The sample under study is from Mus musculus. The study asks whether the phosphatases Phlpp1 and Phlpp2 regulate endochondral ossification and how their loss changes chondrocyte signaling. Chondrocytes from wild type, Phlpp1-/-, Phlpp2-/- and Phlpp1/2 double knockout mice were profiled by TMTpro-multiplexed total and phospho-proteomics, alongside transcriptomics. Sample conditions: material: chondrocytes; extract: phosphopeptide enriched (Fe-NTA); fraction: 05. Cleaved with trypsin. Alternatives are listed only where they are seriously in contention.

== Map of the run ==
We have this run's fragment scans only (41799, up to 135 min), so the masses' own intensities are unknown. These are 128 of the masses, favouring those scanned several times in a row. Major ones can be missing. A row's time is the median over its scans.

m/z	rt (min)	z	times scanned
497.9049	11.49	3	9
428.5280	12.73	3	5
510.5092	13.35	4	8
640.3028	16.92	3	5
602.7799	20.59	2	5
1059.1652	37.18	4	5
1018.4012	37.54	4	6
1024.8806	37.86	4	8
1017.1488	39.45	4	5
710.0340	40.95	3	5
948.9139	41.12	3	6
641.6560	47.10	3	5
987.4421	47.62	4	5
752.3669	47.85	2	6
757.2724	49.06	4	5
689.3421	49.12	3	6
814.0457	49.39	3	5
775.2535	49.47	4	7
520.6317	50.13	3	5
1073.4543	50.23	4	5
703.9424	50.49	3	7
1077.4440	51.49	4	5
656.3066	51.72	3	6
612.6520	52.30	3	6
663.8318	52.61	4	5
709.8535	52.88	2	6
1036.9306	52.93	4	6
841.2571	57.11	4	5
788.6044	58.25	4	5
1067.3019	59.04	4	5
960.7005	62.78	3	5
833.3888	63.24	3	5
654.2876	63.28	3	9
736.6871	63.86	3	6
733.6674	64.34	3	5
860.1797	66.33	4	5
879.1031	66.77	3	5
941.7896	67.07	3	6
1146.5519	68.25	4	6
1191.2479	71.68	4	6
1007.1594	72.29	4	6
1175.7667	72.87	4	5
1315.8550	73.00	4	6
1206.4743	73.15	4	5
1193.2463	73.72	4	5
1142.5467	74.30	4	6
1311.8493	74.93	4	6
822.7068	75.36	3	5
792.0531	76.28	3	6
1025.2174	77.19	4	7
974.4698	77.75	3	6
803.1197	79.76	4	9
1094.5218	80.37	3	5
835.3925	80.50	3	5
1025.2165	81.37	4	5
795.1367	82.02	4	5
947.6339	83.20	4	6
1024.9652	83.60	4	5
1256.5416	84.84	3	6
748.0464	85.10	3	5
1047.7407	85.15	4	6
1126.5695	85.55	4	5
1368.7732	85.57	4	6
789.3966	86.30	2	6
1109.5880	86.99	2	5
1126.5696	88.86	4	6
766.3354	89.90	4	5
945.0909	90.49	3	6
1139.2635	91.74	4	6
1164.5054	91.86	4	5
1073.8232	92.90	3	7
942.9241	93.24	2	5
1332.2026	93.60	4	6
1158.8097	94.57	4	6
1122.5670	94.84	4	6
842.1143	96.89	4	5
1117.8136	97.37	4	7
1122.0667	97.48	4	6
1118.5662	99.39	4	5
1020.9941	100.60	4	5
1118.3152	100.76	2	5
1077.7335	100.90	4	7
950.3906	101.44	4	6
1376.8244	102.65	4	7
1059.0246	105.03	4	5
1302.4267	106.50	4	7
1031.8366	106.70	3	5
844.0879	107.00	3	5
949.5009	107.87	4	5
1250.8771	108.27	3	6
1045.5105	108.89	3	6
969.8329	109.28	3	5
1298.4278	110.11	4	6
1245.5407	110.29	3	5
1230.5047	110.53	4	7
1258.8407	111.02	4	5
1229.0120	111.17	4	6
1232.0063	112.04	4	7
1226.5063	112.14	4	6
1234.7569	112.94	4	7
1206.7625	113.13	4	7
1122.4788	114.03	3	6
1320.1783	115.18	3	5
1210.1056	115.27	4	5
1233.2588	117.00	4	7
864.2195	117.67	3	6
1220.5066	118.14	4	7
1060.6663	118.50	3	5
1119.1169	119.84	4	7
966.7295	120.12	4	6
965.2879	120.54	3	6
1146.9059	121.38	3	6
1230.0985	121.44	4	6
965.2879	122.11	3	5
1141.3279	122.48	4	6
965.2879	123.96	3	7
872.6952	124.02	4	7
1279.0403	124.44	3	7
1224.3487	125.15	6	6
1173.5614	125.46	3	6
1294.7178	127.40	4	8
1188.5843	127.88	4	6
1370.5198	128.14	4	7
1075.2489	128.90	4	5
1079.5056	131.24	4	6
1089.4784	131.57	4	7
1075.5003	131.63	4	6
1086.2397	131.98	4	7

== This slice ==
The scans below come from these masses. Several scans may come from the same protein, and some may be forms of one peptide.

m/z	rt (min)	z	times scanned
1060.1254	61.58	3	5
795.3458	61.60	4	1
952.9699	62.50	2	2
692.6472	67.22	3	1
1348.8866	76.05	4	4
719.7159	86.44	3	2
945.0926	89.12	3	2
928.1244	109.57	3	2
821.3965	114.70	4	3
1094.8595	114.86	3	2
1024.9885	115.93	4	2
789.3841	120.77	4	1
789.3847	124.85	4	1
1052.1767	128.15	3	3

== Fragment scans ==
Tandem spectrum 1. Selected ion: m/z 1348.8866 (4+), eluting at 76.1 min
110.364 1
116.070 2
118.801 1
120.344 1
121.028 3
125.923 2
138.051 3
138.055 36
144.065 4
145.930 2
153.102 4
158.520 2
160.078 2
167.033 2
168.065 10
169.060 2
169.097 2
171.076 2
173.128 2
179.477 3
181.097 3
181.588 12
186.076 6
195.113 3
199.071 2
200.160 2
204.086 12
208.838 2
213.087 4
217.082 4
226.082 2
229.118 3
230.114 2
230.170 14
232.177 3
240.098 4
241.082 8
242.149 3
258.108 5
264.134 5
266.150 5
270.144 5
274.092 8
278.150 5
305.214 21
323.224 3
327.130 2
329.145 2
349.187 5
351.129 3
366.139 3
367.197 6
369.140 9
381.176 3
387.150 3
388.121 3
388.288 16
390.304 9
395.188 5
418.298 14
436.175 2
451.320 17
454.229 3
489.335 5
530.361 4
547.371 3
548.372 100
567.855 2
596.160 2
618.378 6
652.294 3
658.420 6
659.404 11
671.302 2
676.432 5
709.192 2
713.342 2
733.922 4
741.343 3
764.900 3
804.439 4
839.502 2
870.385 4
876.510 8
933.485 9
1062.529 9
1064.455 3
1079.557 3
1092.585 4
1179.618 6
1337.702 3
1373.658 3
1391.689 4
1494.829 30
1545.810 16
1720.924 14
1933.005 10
Potential peptides: no confident match

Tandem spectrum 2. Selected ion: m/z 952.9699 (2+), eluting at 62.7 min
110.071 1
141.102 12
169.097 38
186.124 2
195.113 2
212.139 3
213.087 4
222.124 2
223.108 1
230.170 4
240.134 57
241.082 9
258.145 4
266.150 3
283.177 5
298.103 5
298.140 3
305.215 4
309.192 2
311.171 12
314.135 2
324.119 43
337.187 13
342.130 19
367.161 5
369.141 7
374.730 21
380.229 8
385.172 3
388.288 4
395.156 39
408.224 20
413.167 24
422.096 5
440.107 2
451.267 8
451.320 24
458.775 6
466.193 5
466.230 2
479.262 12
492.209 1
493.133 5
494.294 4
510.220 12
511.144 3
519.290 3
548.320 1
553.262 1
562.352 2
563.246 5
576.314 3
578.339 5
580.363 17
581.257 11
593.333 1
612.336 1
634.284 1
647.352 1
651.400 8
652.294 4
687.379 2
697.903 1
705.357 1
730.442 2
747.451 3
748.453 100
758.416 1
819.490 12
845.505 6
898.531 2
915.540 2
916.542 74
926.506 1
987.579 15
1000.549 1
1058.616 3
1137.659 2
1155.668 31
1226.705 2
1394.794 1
Potential peptides:
1. [Acetyl]-S[Phospho]ETAPAAPAAPAPAEK[TMTpro] (prob. 90%)
2. [Acetyl]-SET[Phospho]APAAPAAPAPAEK[TMTpro] (prob. 10%)
The peaks do not settle the modification site.
Peak assignments, assuming the first:
y1 +K[TMTpro]	451.320
y2 +E	580.363
y3 +A	651.400
y4 +P	748.453
y5 +A	819.490
y6 +P	916.542
y7 +A	987.579
y8 +A	1058.616
y9 +P	1155.668
y9 2+	578.339
y10 +A	1226.705
y12 +PA	1394.794
y12 2+	697.903
b3 +[Acetyl]-S[Phospho]ET	440.107
b4 +A	511.144
y2-H2O	562.352
y4-H2O	730.442
y6-H2O	898.531
y9-H2O	1137.659
b2-H3PO4	241.082
b3-H3PO4	342.130
b3-H2O	422.096
b4-H3PO4	413.167
b4-H2O	493.133
b5-H3PO4	510.220
b6-H3PO4	581.257
b7-H3PO4	652.294
int AP-CO	141.102
int AP	169.097
int APA	240.134
int PAP	266.150
int PAE	298.140
int APAA	311.171
int PAAP	337.187
int PAAPA	408.224
int PAPAE	466.230
int PAAPAA	479.262
intact tag	305.215

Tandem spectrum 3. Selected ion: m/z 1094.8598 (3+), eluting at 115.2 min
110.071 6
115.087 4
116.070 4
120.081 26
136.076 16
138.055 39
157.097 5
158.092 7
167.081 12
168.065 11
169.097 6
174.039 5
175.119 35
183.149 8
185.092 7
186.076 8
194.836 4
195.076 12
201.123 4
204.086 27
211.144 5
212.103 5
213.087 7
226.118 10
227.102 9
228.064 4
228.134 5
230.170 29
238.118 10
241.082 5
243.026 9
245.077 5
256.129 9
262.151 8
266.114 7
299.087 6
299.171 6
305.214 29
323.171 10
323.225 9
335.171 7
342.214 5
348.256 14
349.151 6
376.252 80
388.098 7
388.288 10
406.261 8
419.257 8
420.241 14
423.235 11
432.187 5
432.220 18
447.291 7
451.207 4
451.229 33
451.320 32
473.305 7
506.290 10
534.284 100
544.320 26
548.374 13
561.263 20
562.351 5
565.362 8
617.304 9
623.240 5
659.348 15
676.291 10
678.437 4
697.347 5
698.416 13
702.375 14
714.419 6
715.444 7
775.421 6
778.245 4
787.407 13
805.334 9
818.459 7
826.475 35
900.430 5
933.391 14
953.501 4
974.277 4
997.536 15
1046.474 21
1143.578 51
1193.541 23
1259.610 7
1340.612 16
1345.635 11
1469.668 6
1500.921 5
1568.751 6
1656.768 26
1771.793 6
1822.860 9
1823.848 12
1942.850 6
Potential peptides:
1. [TMTpro]-APPQQPS[Phospho]PATTPSAVQFFLQEDEGAER (prob. 90%)
2. [TMTpro]-APPQQPSPATT[Phospho]PSAVQFFLQEDEGAER (prob. 5%)
The peaks do not settle the modification site.
Peak assignments, assuming the first:
y1 +R	175.119
y4 +GAE	432.220
y5 +E	561.263
y6 +D	676.291
y7 +E	805.334
y8 +Q	933.391
y9 +L	1046.474
y10 +F	1193.541
y11 +F	1340.612
y16	1822.860
b1 +[TMTpro]-A	376.252
b2 +P	473.305
b4 +PQ	698.416
b5 +Q	826.475
y1-NH3	158.092
a1	348.256
int PSA-H2O	238.118
int PSA	256.129
int AVQ	299.171
int PPQ	323.171
int PPQQ	451.229
imm F	120.081
intact tag	305.214
y16 isotope	1823.848

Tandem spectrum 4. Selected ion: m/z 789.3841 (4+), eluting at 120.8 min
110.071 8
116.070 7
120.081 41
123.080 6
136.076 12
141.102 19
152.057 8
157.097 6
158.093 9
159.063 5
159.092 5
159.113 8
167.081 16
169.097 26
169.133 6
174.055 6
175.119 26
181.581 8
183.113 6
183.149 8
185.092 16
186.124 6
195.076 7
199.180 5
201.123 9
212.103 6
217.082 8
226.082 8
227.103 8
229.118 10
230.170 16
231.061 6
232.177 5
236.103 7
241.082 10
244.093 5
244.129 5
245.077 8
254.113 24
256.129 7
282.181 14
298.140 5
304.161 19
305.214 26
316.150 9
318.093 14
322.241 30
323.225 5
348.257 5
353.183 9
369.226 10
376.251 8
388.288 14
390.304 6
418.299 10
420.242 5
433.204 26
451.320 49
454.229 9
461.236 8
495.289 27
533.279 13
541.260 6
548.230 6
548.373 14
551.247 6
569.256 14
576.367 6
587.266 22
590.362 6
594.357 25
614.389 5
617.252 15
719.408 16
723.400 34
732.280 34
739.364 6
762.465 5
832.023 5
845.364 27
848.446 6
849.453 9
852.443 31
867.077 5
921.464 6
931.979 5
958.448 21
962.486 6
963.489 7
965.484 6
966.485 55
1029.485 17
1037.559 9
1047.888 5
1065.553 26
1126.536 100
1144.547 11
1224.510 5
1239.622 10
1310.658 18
Potential peptides:
1. [TMTpro]-WVEENVPSSVTDVALPALLDS[Phospho]DEER (prob. 99%)
Peak assignments:
y1 +R	175.119
y2 +E	304.161
y3 +E	433.204
y4 +D	548.230
y10	1224.510
b2 +[TMTpro]-WV	590.362
b3 +E	719.408
b4 +E	848.446
b5 +N	962.486
y1-NH3	158.093
y5-H3PO4	617.252
y6-H3PO4	732.280
y7-H3PO4	845.364
y8-H3PO4	958.448
y9-H3PO4	1029.485
y10-H3PO4	1126.536
y11-H3PO4	1239.622
y12-H3PO4	1310.658
int ALP	282.181
int VTD-H2O	298.140
int VTD	316.150
int PSSVTD	587.266
imm W	159.092
intact tag	305.214
b5 isotope	963.489

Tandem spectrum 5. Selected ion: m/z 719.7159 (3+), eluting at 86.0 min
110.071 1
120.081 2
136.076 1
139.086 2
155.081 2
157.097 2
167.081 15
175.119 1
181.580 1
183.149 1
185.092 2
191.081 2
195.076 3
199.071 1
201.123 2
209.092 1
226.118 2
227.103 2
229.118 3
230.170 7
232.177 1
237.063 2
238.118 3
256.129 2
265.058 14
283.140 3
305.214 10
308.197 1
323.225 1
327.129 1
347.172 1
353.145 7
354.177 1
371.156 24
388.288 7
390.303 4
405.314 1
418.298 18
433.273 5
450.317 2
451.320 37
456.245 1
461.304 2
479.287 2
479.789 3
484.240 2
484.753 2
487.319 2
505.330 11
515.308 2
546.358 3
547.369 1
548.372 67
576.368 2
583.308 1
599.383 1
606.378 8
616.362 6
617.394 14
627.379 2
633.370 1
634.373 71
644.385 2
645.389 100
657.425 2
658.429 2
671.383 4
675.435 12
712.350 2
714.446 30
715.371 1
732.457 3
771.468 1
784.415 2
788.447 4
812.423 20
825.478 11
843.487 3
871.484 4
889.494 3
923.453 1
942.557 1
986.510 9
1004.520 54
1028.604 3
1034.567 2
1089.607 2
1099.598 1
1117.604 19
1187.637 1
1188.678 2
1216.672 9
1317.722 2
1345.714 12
Potential peptides:
1. [TMTpro]-LSEPGTDLVEPS[Phospho]PK[TMTpro] (prob. 99%)
Peak assignments:
y1 +K[TMTpro]	451.320
y2 +P	548.372
y3 +S[Phospho]	715.371
y4 +P	812.423
b1 +[TMTpro]-L	418.298
b2 +S	505.330
b3 +E	634.373
b5 +PG	788.447
b6 +T	889.494
b7 +D	1004.520
b8 +L	1117.604
b9 +V	1216.672
b10 +E	1345.714
y3-H3PO4	617.394
y4-H3PO4	714.446
y5-H3PO4	843.487
y5-H2O	923.453
y6-H3PO4	942.557
b2-H2O	487.319
b3-H2O	616.362
b6-H2O	871.484
b7-H2O	986.510
b8-H2O	1099.598
a1	390.303
a3	606.378
a8	1089.607
a9	1188.678
a10	1317.722
int PG	155.081
int DL-CO	201.123
int EP-H2O	209.092
int EP	227.103
int DL	229.118
int PS[Phospho]-CO	237.063
int PGT-H2O	238.118
int PGT	256.129
int PS[Phospho]	265.058
int SEPG	371.156
int PGTDL	484.240
int PGTDLV	583.308
intact tag	305.214

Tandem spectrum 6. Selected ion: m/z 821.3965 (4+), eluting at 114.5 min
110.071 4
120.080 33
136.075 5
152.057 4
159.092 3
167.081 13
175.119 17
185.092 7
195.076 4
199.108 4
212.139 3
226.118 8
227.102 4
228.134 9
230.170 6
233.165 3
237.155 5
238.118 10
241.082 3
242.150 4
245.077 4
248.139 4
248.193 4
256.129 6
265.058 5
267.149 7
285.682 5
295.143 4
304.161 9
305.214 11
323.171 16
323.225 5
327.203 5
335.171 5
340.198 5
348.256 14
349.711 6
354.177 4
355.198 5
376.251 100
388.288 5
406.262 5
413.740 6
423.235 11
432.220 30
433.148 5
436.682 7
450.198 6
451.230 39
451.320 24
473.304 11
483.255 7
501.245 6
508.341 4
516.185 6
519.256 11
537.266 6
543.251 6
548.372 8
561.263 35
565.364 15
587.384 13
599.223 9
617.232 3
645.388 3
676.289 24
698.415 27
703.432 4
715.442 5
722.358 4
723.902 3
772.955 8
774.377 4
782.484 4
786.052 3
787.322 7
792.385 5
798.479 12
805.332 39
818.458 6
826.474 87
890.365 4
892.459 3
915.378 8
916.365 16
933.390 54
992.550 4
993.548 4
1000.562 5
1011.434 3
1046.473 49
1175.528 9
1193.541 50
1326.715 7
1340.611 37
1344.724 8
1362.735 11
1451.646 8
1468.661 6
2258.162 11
The same neutral mass as scan 3, at another charge. The peaks in common include scan 3's y4, y5, y6, y7, y8, y9, y10 and y11.
Potential peptides:
1. [TMTpro]-APPQQPS[Phospho]PATTPSAVQFFLQEDEGAER (prob. 80%)
2. [TMTpro]-APPQQPSPATT[Phospho]PSAVQFFLQEDEGAER (prob. 10%)
The peaks do not settle the modification site.
Peak assignments, assuming the first:
y1 +R	175.119
y2 +E	304.161
y4 +GA	432.220
y5 +E	561.263
y6 +D	676.289
y7 +E	805.332
y8 +Q	933.390
y9 +L	1046.473
y10 +F	1193.541
y11 +F	1340.611
y12 +Q	1468.661
b1 +[TMTpro]-A	376.251
b2 +P	473.304
b4 +PQ	698.415
b5 +Q	826.474
y5-H2O	543.251
y7-H2O	787.322
y8-H2O	915.378
y8-NH3	916.365
y10-H2O	1175.528
y12-NH3	1451.646
b7-H3PO4	992.550
b11-H3PO4	1362.735
a1	348.256
a5	798.479
int PS-H2O	167.081
int PS	185.092
int TP	199.108
int PQ	226.118
int VQ	228.134
int PSA-H2O	238.118
int LQ	242.150
int ED	245.077
int PSA	256.129
int PS[Phospho]	265.058
int FF-CO	267.149
int FF	295.143
int PPQ	323.171
int PQQ	354.177
int PSAV	355.198
int PS[Phospho]PA	433.148
int PPQQ	451.230
int PSAVQ	483.255
imm F	120.080
intact tag	305.214
b7-H3PO4 isotope	993.548

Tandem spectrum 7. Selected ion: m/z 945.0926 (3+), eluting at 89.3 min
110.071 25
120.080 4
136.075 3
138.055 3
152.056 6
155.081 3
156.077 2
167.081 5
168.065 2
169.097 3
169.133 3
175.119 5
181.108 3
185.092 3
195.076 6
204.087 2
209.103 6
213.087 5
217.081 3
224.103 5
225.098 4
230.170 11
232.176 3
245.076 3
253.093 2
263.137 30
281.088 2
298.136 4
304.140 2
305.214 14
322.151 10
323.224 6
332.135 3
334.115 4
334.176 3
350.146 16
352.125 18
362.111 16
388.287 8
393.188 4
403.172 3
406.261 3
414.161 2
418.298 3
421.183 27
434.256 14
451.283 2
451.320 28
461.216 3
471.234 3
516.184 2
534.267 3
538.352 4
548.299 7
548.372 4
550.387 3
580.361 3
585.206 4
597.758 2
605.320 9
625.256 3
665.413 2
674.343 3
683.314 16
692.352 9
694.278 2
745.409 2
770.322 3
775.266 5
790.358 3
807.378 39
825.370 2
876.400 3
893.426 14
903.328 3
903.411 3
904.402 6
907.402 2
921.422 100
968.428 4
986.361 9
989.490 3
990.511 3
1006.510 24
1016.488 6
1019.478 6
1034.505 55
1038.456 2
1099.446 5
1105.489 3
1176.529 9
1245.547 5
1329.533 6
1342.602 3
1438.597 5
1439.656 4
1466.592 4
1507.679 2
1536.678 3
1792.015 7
Potential peptides:
1. [TMTpro]-ENGSDNLPPSPGSGDQT[Phospho]LPDHAPF (prob. 55%)
2. [TMTpro]-ENGSDNLPPS[Phospho]PGSGDQTLPDHAPF (prob. 25%)
3. [TMTpro]-ENGSDNLPPSPGS[Phospho]GDQTLPDHAPF (prob. 15%)
The peaks do not settle the modification site.
Peak assignments, assuming the first:
y2 +PF	263.137
y3 +A	334.176
y4 +H	471.234
y6 +PD	683.314
b1 +[TMTpro]-E	434.256
b2 +N	548.299
b3 +G	605.320
b4 +S	692.352
b5 +D	807.378
b6 +N	921.422
b7 +L	1034.505
y15-H3PO4	1507.679
b4-H2O	674.343
b5-NH3	790.358
b6-H2O	903.411
b6-NH3	904.402
b7-H2O	1016.488
a1	406.261
a6	893.426
a7	1006.510
int PG	155.081
int PS-H2O	167.081
int AP	169.097
int HA-CO	181.108
int PS	185.092
int HA	209.103
int PD	213.087
int DH-CO	225.098
int DH	253.093
int PDH	350.146
int PGSGD	414.161
int PDHA	421.183
imm H	110.071
imm F	120.080
intact tag	305.214

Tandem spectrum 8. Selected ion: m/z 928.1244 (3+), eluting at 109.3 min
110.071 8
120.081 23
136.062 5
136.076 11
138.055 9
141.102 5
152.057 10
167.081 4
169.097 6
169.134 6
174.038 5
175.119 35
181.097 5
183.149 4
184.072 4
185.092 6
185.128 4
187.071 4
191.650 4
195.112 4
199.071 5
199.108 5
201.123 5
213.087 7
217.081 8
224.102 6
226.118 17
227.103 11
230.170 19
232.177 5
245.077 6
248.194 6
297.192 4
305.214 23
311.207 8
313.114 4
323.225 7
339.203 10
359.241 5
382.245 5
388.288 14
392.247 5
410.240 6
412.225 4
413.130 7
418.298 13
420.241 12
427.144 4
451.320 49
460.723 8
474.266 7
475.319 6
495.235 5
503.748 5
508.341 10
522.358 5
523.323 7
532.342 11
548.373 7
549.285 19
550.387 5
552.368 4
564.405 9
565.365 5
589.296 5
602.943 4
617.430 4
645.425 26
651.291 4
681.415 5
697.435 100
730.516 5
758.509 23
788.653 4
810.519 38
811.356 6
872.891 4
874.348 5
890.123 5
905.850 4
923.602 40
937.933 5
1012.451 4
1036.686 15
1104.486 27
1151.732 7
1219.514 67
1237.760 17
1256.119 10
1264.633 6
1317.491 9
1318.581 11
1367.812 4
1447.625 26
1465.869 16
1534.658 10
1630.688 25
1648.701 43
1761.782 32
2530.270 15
Potential peptides:
1. [TMTpro]-DRDNDS[Phospho]DDVESNLLLPAGIALR (prob. 99%)
Peak assignments:
y1 +R	175.119
y3 +AL	359.241
y7	697.435
y8 +L	810.519
y9 +L	923.602
y10 +L	1036.686
y12 +SN	1237.760
y14 +VE	1465.869
b1 +[TMTpro]-D	420.241
b5 2+	460.723
b8 +S[Phospho]DD	1317.491
b6-H3PO4 2+	495.235
b7-H3PO4	1104.486
b8-H3PO4	1219.514
b9-H3PO4	1318.581
b10-H3PO4	1447.625
b11-H3PO4	1534.658
b12-H3PO4	1648.701
b13-H3PO4	1761.782
b14-H3PO4 2+	937.933
a1	392.247
int PA-CO	141.102
int PA	169.097
int IA	185.128
int ES-H2O	199.071
int ES	217.081
int PAG	226.118
int LPAG	339.203
int PAGIA	410.240
int PAGIAL	523.323
intact tag	305.214

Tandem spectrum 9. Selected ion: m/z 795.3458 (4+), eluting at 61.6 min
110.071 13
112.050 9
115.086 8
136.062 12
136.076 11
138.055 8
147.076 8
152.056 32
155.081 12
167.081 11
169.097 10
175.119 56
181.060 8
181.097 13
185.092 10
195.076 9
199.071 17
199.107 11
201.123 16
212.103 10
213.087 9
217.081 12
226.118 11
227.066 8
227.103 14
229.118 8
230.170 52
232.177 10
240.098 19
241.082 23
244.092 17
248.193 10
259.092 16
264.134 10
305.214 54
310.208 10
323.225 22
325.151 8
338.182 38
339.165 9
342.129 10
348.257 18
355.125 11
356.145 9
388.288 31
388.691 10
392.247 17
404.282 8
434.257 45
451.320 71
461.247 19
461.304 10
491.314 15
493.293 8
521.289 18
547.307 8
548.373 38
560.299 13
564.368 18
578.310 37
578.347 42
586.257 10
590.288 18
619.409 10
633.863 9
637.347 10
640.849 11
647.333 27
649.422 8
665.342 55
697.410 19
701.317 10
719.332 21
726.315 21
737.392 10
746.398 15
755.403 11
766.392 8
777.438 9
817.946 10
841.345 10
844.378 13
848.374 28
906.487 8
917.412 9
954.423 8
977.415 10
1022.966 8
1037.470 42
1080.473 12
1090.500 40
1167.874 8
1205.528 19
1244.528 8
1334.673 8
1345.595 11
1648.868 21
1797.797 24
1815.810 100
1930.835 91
Potential peptides:
1. [TMTpro]-ESGSEQDLDGAGERAS[Phospho]DLEEEENATR (prob. 99%)
Peak assignments:
y1 +R	175.119
y4 +NAT	461.247
y5 +E	590.288
y6 +E	719.332
y7 +E	848.374
y8 +E	977.415
y9 +L	1090.500
y10 +D	1205.528
b1 +[TMTpro]-E	434.257
b2 +S	521.289
b3 +G	578.310
b4 +S	665.342
b7 +EQD	1037.470
y6-H2O	701.317
y12-H3PO4	1345.595
y15-H3PO4 2+	844.378
y17-H3PO4	1815.810
y18-H3PO4	1930.835
b3-H2O	560.299
b4-H2O	647.333
a2	493.293
a4	637.347
int DGA	244.092
intact tag	305.214

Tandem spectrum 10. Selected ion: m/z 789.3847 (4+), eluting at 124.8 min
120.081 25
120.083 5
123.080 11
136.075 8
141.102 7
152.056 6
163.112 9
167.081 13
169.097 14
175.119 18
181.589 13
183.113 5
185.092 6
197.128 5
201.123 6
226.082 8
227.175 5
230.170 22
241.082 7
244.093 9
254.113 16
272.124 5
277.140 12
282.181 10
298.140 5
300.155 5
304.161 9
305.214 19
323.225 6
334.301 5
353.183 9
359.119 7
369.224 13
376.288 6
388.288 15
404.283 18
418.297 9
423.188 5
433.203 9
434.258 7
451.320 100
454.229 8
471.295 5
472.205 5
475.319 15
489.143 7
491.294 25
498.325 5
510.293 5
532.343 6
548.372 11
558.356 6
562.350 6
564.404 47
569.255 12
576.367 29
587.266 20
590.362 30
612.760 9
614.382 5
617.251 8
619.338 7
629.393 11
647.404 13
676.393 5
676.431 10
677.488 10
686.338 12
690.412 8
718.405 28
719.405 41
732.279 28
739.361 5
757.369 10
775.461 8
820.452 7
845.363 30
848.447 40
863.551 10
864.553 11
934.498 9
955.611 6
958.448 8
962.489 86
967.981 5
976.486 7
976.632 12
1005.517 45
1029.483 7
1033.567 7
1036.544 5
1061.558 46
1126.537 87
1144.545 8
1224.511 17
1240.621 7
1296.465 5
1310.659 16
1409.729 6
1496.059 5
Same precursor as scan 4, but 4 min later. Shared peaks include that scan's b2, b3, b4, b5, y1, y2, y3 and y10.
Potential peptides:
1. [TMTpro]-WVEENVPSSVTDVALPALLDS[Phospho]DEER (prob. 99%)
Peak assignments:
y1 +R	175.119
y2 +E	304.161
y3 +E	433.203
y10	1224.511
y10 2+	612.760
b1 +[TMTpro]-W	491.294
b2 +V	590.362
b3 +E	719.405
b4 +E	848.447
b5 +N	962.489
b6 +V	1061.558
y5-H3PO4	617.251
y6-H3PO4	732.279
y7-H3PO4	845.363
y7-H3PO4 2+	423.188
y8-H3PO4	958.448
y9-H3PO4	1029.483
y10-H3PO4	1126.537
y12-H3PO4	1310.659
y13-H3PO4	1409.729
a4	820.452
a5	934.498
a6	1033.567
int PSS-H2O	254.113
int PSS	272.124
int ALP	282.181
int VEEN	472.205
int PALLD	510.293
int PSSVTD	587.266
intact tag	305.214

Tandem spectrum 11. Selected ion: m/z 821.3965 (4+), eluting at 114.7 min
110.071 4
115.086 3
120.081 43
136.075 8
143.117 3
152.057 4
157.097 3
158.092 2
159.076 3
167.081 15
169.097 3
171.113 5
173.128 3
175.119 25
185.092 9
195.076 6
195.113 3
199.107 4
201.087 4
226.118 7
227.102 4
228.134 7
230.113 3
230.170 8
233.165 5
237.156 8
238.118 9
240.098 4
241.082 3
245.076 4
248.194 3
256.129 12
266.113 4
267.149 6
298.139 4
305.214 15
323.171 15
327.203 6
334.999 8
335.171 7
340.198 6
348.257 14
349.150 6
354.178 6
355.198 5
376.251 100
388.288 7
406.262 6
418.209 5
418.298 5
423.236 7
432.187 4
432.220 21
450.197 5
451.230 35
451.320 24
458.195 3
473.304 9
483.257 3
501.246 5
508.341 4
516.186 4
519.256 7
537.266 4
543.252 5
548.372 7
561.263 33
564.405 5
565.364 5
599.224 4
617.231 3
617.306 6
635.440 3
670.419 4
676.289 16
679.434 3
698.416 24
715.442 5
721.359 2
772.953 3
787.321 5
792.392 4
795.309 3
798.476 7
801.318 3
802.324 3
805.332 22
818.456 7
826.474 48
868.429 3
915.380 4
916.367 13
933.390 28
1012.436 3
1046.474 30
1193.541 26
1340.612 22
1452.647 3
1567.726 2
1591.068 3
The same neutral mass as scan 3, at another charge. Shared peaks include that scan's y4, y5, y6, y7, y8, y9, y10 and y11.
Potential peptides:
1. [TMTpro]-APPQQPS[Phospho]PATTPSAVQFFLQEDEGAER (prob. 80%)
2. [TMTpro]-APPQQPSPATT[Phospho]PSAVQFFLQEDEGAER (prob. 10%)
The peaks do not settle the modification site.
Peak assignments, assuming the first:
y1 +R	175.119
y4 +GAE	432.220
y5 +E	561.263
y6 +D	676.289
y7 +E	805.332
y8 +Q	933.390
y9 +L	1046.474
y10 +F	1193.541
y11 +F	1340.612
y13 +VQ	1567.726
b1 +[TMTpro]-A	376.251
b2 +P	473.304
b4 +PQ	698.416
b5 +Q	826.474
y1-NH3	158.092
y5-H2O	543.252
y7-H2O	787.321
y8-H2O	915.380
y8-NH3	916.367
y8-H2O 2+	458.195
a1	348.257
a4	670.419
a5	798.476
int AV-CO	143.117
int PS-CO	157.097
int SA	159.076
int PS-H2O	167.081
int PA	169.097
int AV	171.113
int PS	185.092
int PP	195.113
int TP	199.107
int AE	201.087
int PQ	226.118
int VQ	228.134
int PSA-H2O	238.118
int ED	245.076
int PSA	256.129
int PPQ	323.171
int PQQ	354.178
int PSAV	355.198
int PPQQ	451.230
int PSAVQ	483.257
imm F	120.081
intact tag	305.214

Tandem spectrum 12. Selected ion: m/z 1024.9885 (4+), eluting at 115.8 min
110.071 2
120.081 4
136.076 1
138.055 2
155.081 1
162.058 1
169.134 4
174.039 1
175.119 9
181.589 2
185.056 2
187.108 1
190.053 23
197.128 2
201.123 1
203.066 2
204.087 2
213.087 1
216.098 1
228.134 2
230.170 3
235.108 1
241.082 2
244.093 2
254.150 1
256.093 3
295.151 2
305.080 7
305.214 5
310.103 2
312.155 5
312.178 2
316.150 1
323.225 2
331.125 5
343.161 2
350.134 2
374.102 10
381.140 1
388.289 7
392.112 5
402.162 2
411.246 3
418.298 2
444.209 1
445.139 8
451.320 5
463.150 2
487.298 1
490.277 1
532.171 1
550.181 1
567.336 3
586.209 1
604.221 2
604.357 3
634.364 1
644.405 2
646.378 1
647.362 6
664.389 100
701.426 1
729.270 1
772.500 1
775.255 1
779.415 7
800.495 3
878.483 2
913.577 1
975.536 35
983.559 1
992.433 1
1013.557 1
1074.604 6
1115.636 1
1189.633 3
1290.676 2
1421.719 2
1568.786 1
Potential peptides:
1. [Acetyl]-M[Oxidation]DSASQDINLNS[Phospho]PNK[TMTpro]GVLSDFMTDVPVDPGVVHR (prob. 75%)
2. [Acetyl]-M[Oxidation]DSASQDINLNSPNK[TMTpro]GVLS[Phospho]DFMTDVPVDPGVVHR (prob. 20%)
The peaks do not settle the modification site.
Peak assignments, assuming the first:
y1 +R	175.119
y2 +H	312.178
y3 +V	411.246
y5 +GV	567.336
y6 +P	664.389
y7 +D	779.415
y8 +V	878.483
y9 +P	975.536
y10 +V	1074.604
y11 +D	1189.633
y12 +T	1290.676
y13 +M	1421.719
y14 +F	1568.786
b1 +[Acetyl]-M[Oxidation]	190.053
b2 +D	305.080
b3 +S	392.112
b4 +A	463.150
b5 +S	550.181
y2-NH3	295.151
y6-NH3	647.362
b2-CH4SO	241.082
b3-H2O	374.102
b4-H2O	445.139
b5-H2O	532.171
b7-CH4SO	729.270
b7-H2O	775.255
a1	162.058
int PG	155.081
int VP-CO	169.134
int DS-H2O	185.056
int VP	197.128
int LS	201.123
int DS	203.066
int DP	213.087
int SQ	216.098
int IN	228.134
int QD	244.093
int PGV	254.150
int DVP	312.155
int LSD	316.150
int SQD	331.125
int DIN	343.161
int SDF	350.134
int ASQD	402.162
int SQDI	444.209
int PGVVH	490.277
int PNK[TMTpro]	644.405
int PNK[TMTpro]G	701.426
int PNK[TMTpro]GV	800.495
int PNK[TMTpro]GVL	913.577
imm H	110.071
imm F	120.081
intact tag	305.214

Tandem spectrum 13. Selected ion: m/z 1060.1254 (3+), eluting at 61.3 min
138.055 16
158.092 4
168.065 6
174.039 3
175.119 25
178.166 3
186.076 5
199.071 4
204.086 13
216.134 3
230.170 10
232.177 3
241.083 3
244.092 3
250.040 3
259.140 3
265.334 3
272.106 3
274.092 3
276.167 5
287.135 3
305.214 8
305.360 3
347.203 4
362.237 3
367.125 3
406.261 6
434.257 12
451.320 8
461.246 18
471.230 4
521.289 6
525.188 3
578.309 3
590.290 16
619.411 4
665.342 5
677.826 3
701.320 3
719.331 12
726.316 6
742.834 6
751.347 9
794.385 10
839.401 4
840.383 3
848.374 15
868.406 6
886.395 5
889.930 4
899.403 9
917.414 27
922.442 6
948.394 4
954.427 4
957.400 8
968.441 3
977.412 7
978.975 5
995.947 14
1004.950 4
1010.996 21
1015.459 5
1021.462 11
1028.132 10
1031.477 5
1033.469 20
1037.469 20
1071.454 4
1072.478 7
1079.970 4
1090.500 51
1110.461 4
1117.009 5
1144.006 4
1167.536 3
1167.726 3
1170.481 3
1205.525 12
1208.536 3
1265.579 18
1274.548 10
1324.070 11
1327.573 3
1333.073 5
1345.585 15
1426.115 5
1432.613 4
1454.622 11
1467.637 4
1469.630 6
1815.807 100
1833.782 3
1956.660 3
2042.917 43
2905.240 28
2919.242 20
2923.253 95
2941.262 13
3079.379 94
Same neutral mass as scan 9, in a different charge state and at about the same time. Shared peaks include that scan's y1, y4, y5, y6, y7, y8, y9 and y10.
Potential peptides:
1. [TMTpro]-ESGSEQDLDGAGERAS[Phospho]DLEEEENATR (prob. 99%)
Peak assignments:
y1 +R	175.119
y2 +T	276.167
y3 +A	347.203
y4 +N	461.246
y5 +E	590.290
y6 +E	719.331
y7 +E	848.374
y8 +E	977.412
y9 +L	1090.500
y10 +D	1205.525
y17 2+	957.400
y19 2+ +LD	1071.454
b1 +[TMTpro]-E	434.257
b2 +S	521.289
b3 +G	578.309
b4 +S	665.342
b5 +E	794.385
b6 +Q	922.442
b7 +D	1037.469
b9 +LD	1265.579
b14 2+	868.406
y1-NH3	158.092
y2-NH3	259.140
y5-NH3 2+	287.135
y6-H2O	701.320
y11-H3PO4	1274.548
y12-H3PO4	1345.585
y13-H3PO4 2+	751.347
y17-H3PO4	1815.807
y17-H2O 2+	948.394
y20-H3PO4 2+	1079.970
y21-H3PO4 2+	1144.006
y22-H3PO4 2+	1208.536
y25-H3PO4 2+	1324.070
b17-H3PO4 2+	995.947
b19-H3PO4 2+	1117.009
a1	406.261
int QD	244.092
intact tag	305.214

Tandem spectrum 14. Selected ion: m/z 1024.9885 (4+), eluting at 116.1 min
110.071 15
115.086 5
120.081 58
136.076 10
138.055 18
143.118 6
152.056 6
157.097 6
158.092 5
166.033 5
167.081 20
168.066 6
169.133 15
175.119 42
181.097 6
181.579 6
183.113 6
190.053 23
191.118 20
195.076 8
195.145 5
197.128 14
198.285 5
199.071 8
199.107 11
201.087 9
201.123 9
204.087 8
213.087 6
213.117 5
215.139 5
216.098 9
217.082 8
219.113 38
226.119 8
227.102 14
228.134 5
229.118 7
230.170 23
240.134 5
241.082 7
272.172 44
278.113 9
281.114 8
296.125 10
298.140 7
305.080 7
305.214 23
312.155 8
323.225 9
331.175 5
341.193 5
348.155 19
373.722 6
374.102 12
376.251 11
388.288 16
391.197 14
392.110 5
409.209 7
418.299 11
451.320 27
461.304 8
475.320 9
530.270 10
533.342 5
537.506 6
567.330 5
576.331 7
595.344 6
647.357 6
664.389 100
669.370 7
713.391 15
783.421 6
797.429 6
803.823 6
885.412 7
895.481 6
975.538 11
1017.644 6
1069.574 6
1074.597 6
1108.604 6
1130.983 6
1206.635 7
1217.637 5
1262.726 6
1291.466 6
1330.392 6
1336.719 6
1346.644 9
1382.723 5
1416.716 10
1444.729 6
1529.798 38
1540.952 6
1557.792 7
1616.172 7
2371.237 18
Potential peptides:
1. [Acetyl]-M[Oxidation]DSASQDINLNS[Phospho]PNK[TMTpro]GVLSDFMTDVPVDPGVVHR (prob. 30%)
2. [Acetyl]-M[Oxidation]DSAS[Phospho]QDINLNSPNK[TMTpro]GVLSDFMTDVPVDPGVVHR (prob. 15%)
3. [Acetyl]-M[Oxidation]DSASQDINLNSPNK[TMTpro]GVLS[Phospho]DFMTDVPVDPGVVHR (prob. 5%)
4. [Acetyl]-M[Oxidation]DS[Phospho]ASQDINLNSPNK[TMTpro]GVLSDFMTDVPVDPGVVHR (prob. 5%)
5. none of these (prob. 45%)
The peaks do not settle the modification site.
Peak assignments, assuming the first:
y1 +R	175.119
y5	567.330
y6 +P	664.389
y9 +PVD	975.538
y10 +V	1074.597
b1 +[Acetyl]-M[Oxidation]	190.053
b2 +D	305.080
b3 +S	392.110
y1-NH3	158.092
y6-NH3	647.357
y23-H2O 2+	1416.716
b2-CH4SO	241.082
b3-H2O	374.102
int DVP	312.155
int PVDP	409.209
imm H	110.071
imm F	120.081
intact tag	305.214

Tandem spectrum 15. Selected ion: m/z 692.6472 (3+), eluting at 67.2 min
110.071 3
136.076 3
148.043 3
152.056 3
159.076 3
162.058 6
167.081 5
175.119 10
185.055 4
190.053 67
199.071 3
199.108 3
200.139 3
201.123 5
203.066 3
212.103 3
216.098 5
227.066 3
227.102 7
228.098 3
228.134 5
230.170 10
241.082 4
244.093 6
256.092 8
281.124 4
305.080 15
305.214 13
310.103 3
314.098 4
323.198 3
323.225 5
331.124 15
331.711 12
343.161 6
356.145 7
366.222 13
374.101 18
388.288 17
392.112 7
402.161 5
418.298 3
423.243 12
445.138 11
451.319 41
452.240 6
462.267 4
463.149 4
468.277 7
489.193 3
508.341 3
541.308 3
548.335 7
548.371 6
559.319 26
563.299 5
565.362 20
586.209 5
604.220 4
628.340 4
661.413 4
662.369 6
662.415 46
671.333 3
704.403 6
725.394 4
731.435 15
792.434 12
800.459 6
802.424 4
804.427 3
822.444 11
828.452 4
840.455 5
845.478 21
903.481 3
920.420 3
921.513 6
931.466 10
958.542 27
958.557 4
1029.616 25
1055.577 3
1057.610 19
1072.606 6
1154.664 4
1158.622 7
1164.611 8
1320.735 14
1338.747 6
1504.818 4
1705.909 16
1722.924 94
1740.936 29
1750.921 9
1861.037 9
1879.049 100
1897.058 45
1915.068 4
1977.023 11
Potential peptides:
1. [Acetyl]-M[Oxidation]DSASQDINLNS[Phospho]PNK[TMTpro] (prob. 99%)
Peak assignments:
y1 +K[TMTpro]	451.319
y2 +N	565.362
y3 +P	662.415
y3 2+	331.711
b1 +[Acetyl]-M[Oxidation]	190.053
b2 +D	305.080
b3 +S	392.112
b4 +A	463.149
y2-NH3	548.335
y3-NH3 2+	323.198
y4-H3PO4	731.435
y4-H3PO4 2+	366.222
y5-H3PO4	845.478
y5-H3PO4 2+	423.243
y6-H3PO4	958.557
y7-H3PO4	1072.606
b2-CH4SO	241.082
b3-H2O	374.101
b4-H2O	445.138
a1	162.058
int SQD	331.124
int DIN	343.161
int ASQD	402.161
intact tag	305.214

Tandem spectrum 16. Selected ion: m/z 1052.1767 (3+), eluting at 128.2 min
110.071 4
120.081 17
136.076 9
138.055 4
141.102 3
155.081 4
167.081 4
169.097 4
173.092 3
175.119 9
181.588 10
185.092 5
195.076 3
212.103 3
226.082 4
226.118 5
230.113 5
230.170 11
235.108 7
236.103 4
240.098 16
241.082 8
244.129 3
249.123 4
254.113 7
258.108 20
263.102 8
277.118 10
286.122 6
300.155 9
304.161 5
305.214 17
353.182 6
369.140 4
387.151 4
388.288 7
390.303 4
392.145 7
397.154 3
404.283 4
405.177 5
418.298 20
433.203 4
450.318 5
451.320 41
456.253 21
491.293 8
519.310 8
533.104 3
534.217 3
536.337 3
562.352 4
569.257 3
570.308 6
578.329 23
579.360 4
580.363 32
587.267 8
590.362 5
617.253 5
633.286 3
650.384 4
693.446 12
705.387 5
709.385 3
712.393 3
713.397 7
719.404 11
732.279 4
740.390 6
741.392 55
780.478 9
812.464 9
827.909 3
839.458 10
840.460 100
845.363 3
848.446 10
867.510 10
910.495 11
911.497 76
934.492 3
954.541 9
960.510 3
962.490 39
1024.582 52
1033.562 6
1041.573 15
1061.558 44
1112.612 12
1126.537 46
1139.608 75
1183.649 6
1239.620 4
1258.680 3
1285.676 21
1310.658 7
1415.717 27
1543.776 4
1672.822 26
Same neutral mass as scan 4, in a different charge state, but 7 min later. The peaks in common include that scan's b2, b3, b4, b5, y1, y2 and y3.
Potential peptides:
1. [TMTpro]-WVEENVPSSVTDVALPALLDS[Phospho]DEER (prob. 99%)
Peak assignments:
y1 +R	175.119
y2 +E	304.161
y3 +E	433.203
b1 +[TMTpro]-W	491.293
b2 +V	590.362
b3 +E	719.404
b4 +E	848.446
b5 +N	962.490
b6 +V	1061.558
y5-H3PO4	617.253
y6-H3PO4	732.279
y7-H3PO4	845.363
y10-H3PO4	1126.537
y11-H3PO4	1239.620
y12-H3PO4	1310.658
a5	934.492
a6	1033.562
intact tag	305.214

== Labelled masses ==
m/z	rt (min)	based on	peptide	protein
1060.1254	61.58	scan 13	[TMTpro]-ESGSEQDLDGAGERAS[Phospho]DLEEEENATR	Zc3h18
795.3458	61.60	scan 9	[TMTpro]-ESGSEQDLDGAGERAS[Phospho]DLEEEENATR	Zc3h18
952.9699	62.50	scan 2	[Acetyl]-S[Phospho]ETAPAAPAAPAPAEK[TMTpro] (site uncertain)	H1-4
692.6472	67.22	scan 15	[Acetyl]-M[Oxidation]DSASQDINLNS[Phospho]PNK[TMTpro]	Tpd52l2
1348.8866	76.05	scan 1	not assigned	-
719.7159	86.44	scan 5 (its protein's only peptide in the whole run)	[TMTpro]-LSEPGTDLVEPS[Phospho]PK[TMTpro]	Pdzd8 (rests on one peptide)
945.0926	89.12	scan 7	[TMTpro]-ENGSDNLPPSPGSGDQT[Phospho]LPDHAPF (site uncertain)	Tpd52l2
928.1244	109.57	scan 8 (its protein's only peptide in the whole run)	[TMTpro]-DRDNDS[Phospho]DDVESNLLLPAGIALR	Myof (rests on one peptide)
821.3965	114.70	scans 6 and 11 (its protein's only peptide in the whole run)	[TMTpro]-APPQQPS[Phospho]PATTPSAVQFFLQEDEGAER (site uncertain)	Slc4a2 (rests on one peptide)
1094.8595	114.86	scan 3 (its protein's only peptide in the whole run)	[TMTpro]-APPQQPS[Phospho]PATTPSAVQFFLQEDEGAER (site uncertain)	Slc4a2 (rests on one peptide)
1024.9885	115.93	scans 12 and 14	[Acetyl]-M[Oxidation]DSASQDINLNS[Phospho]PNK[TMTpro]GVLSDFMTDVPVDPGVVHR (site uncertain)	Tpd52l2
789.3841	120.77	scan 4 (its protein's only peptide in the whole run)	[TMTpro]-WVEENVPSSVTDVALPALLDS[Phospho]DEER	Tmem87a (rests on one peptide)
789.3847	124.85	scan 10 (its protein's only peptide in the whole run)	[TMTpro]-WVEENVPSSVTDVALPALLDS[Phospho]DEER	Tmem87a (rests on one peptide)
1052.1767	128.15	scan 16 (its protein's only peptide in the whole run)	[TMTpro]-WVEENVPSSVTDVALPALLDS[Phospho]DEER	Tmem87a (rests on one peptide)

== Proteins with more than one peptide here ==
- Scans 7, 12 and 15: 3 peptides of Tumor protein D54 (Tpd52l2, Q9CYZ2). These scans cover residues 1-34 and 197-220 of its 220 residues. Scan 14 may belong here too.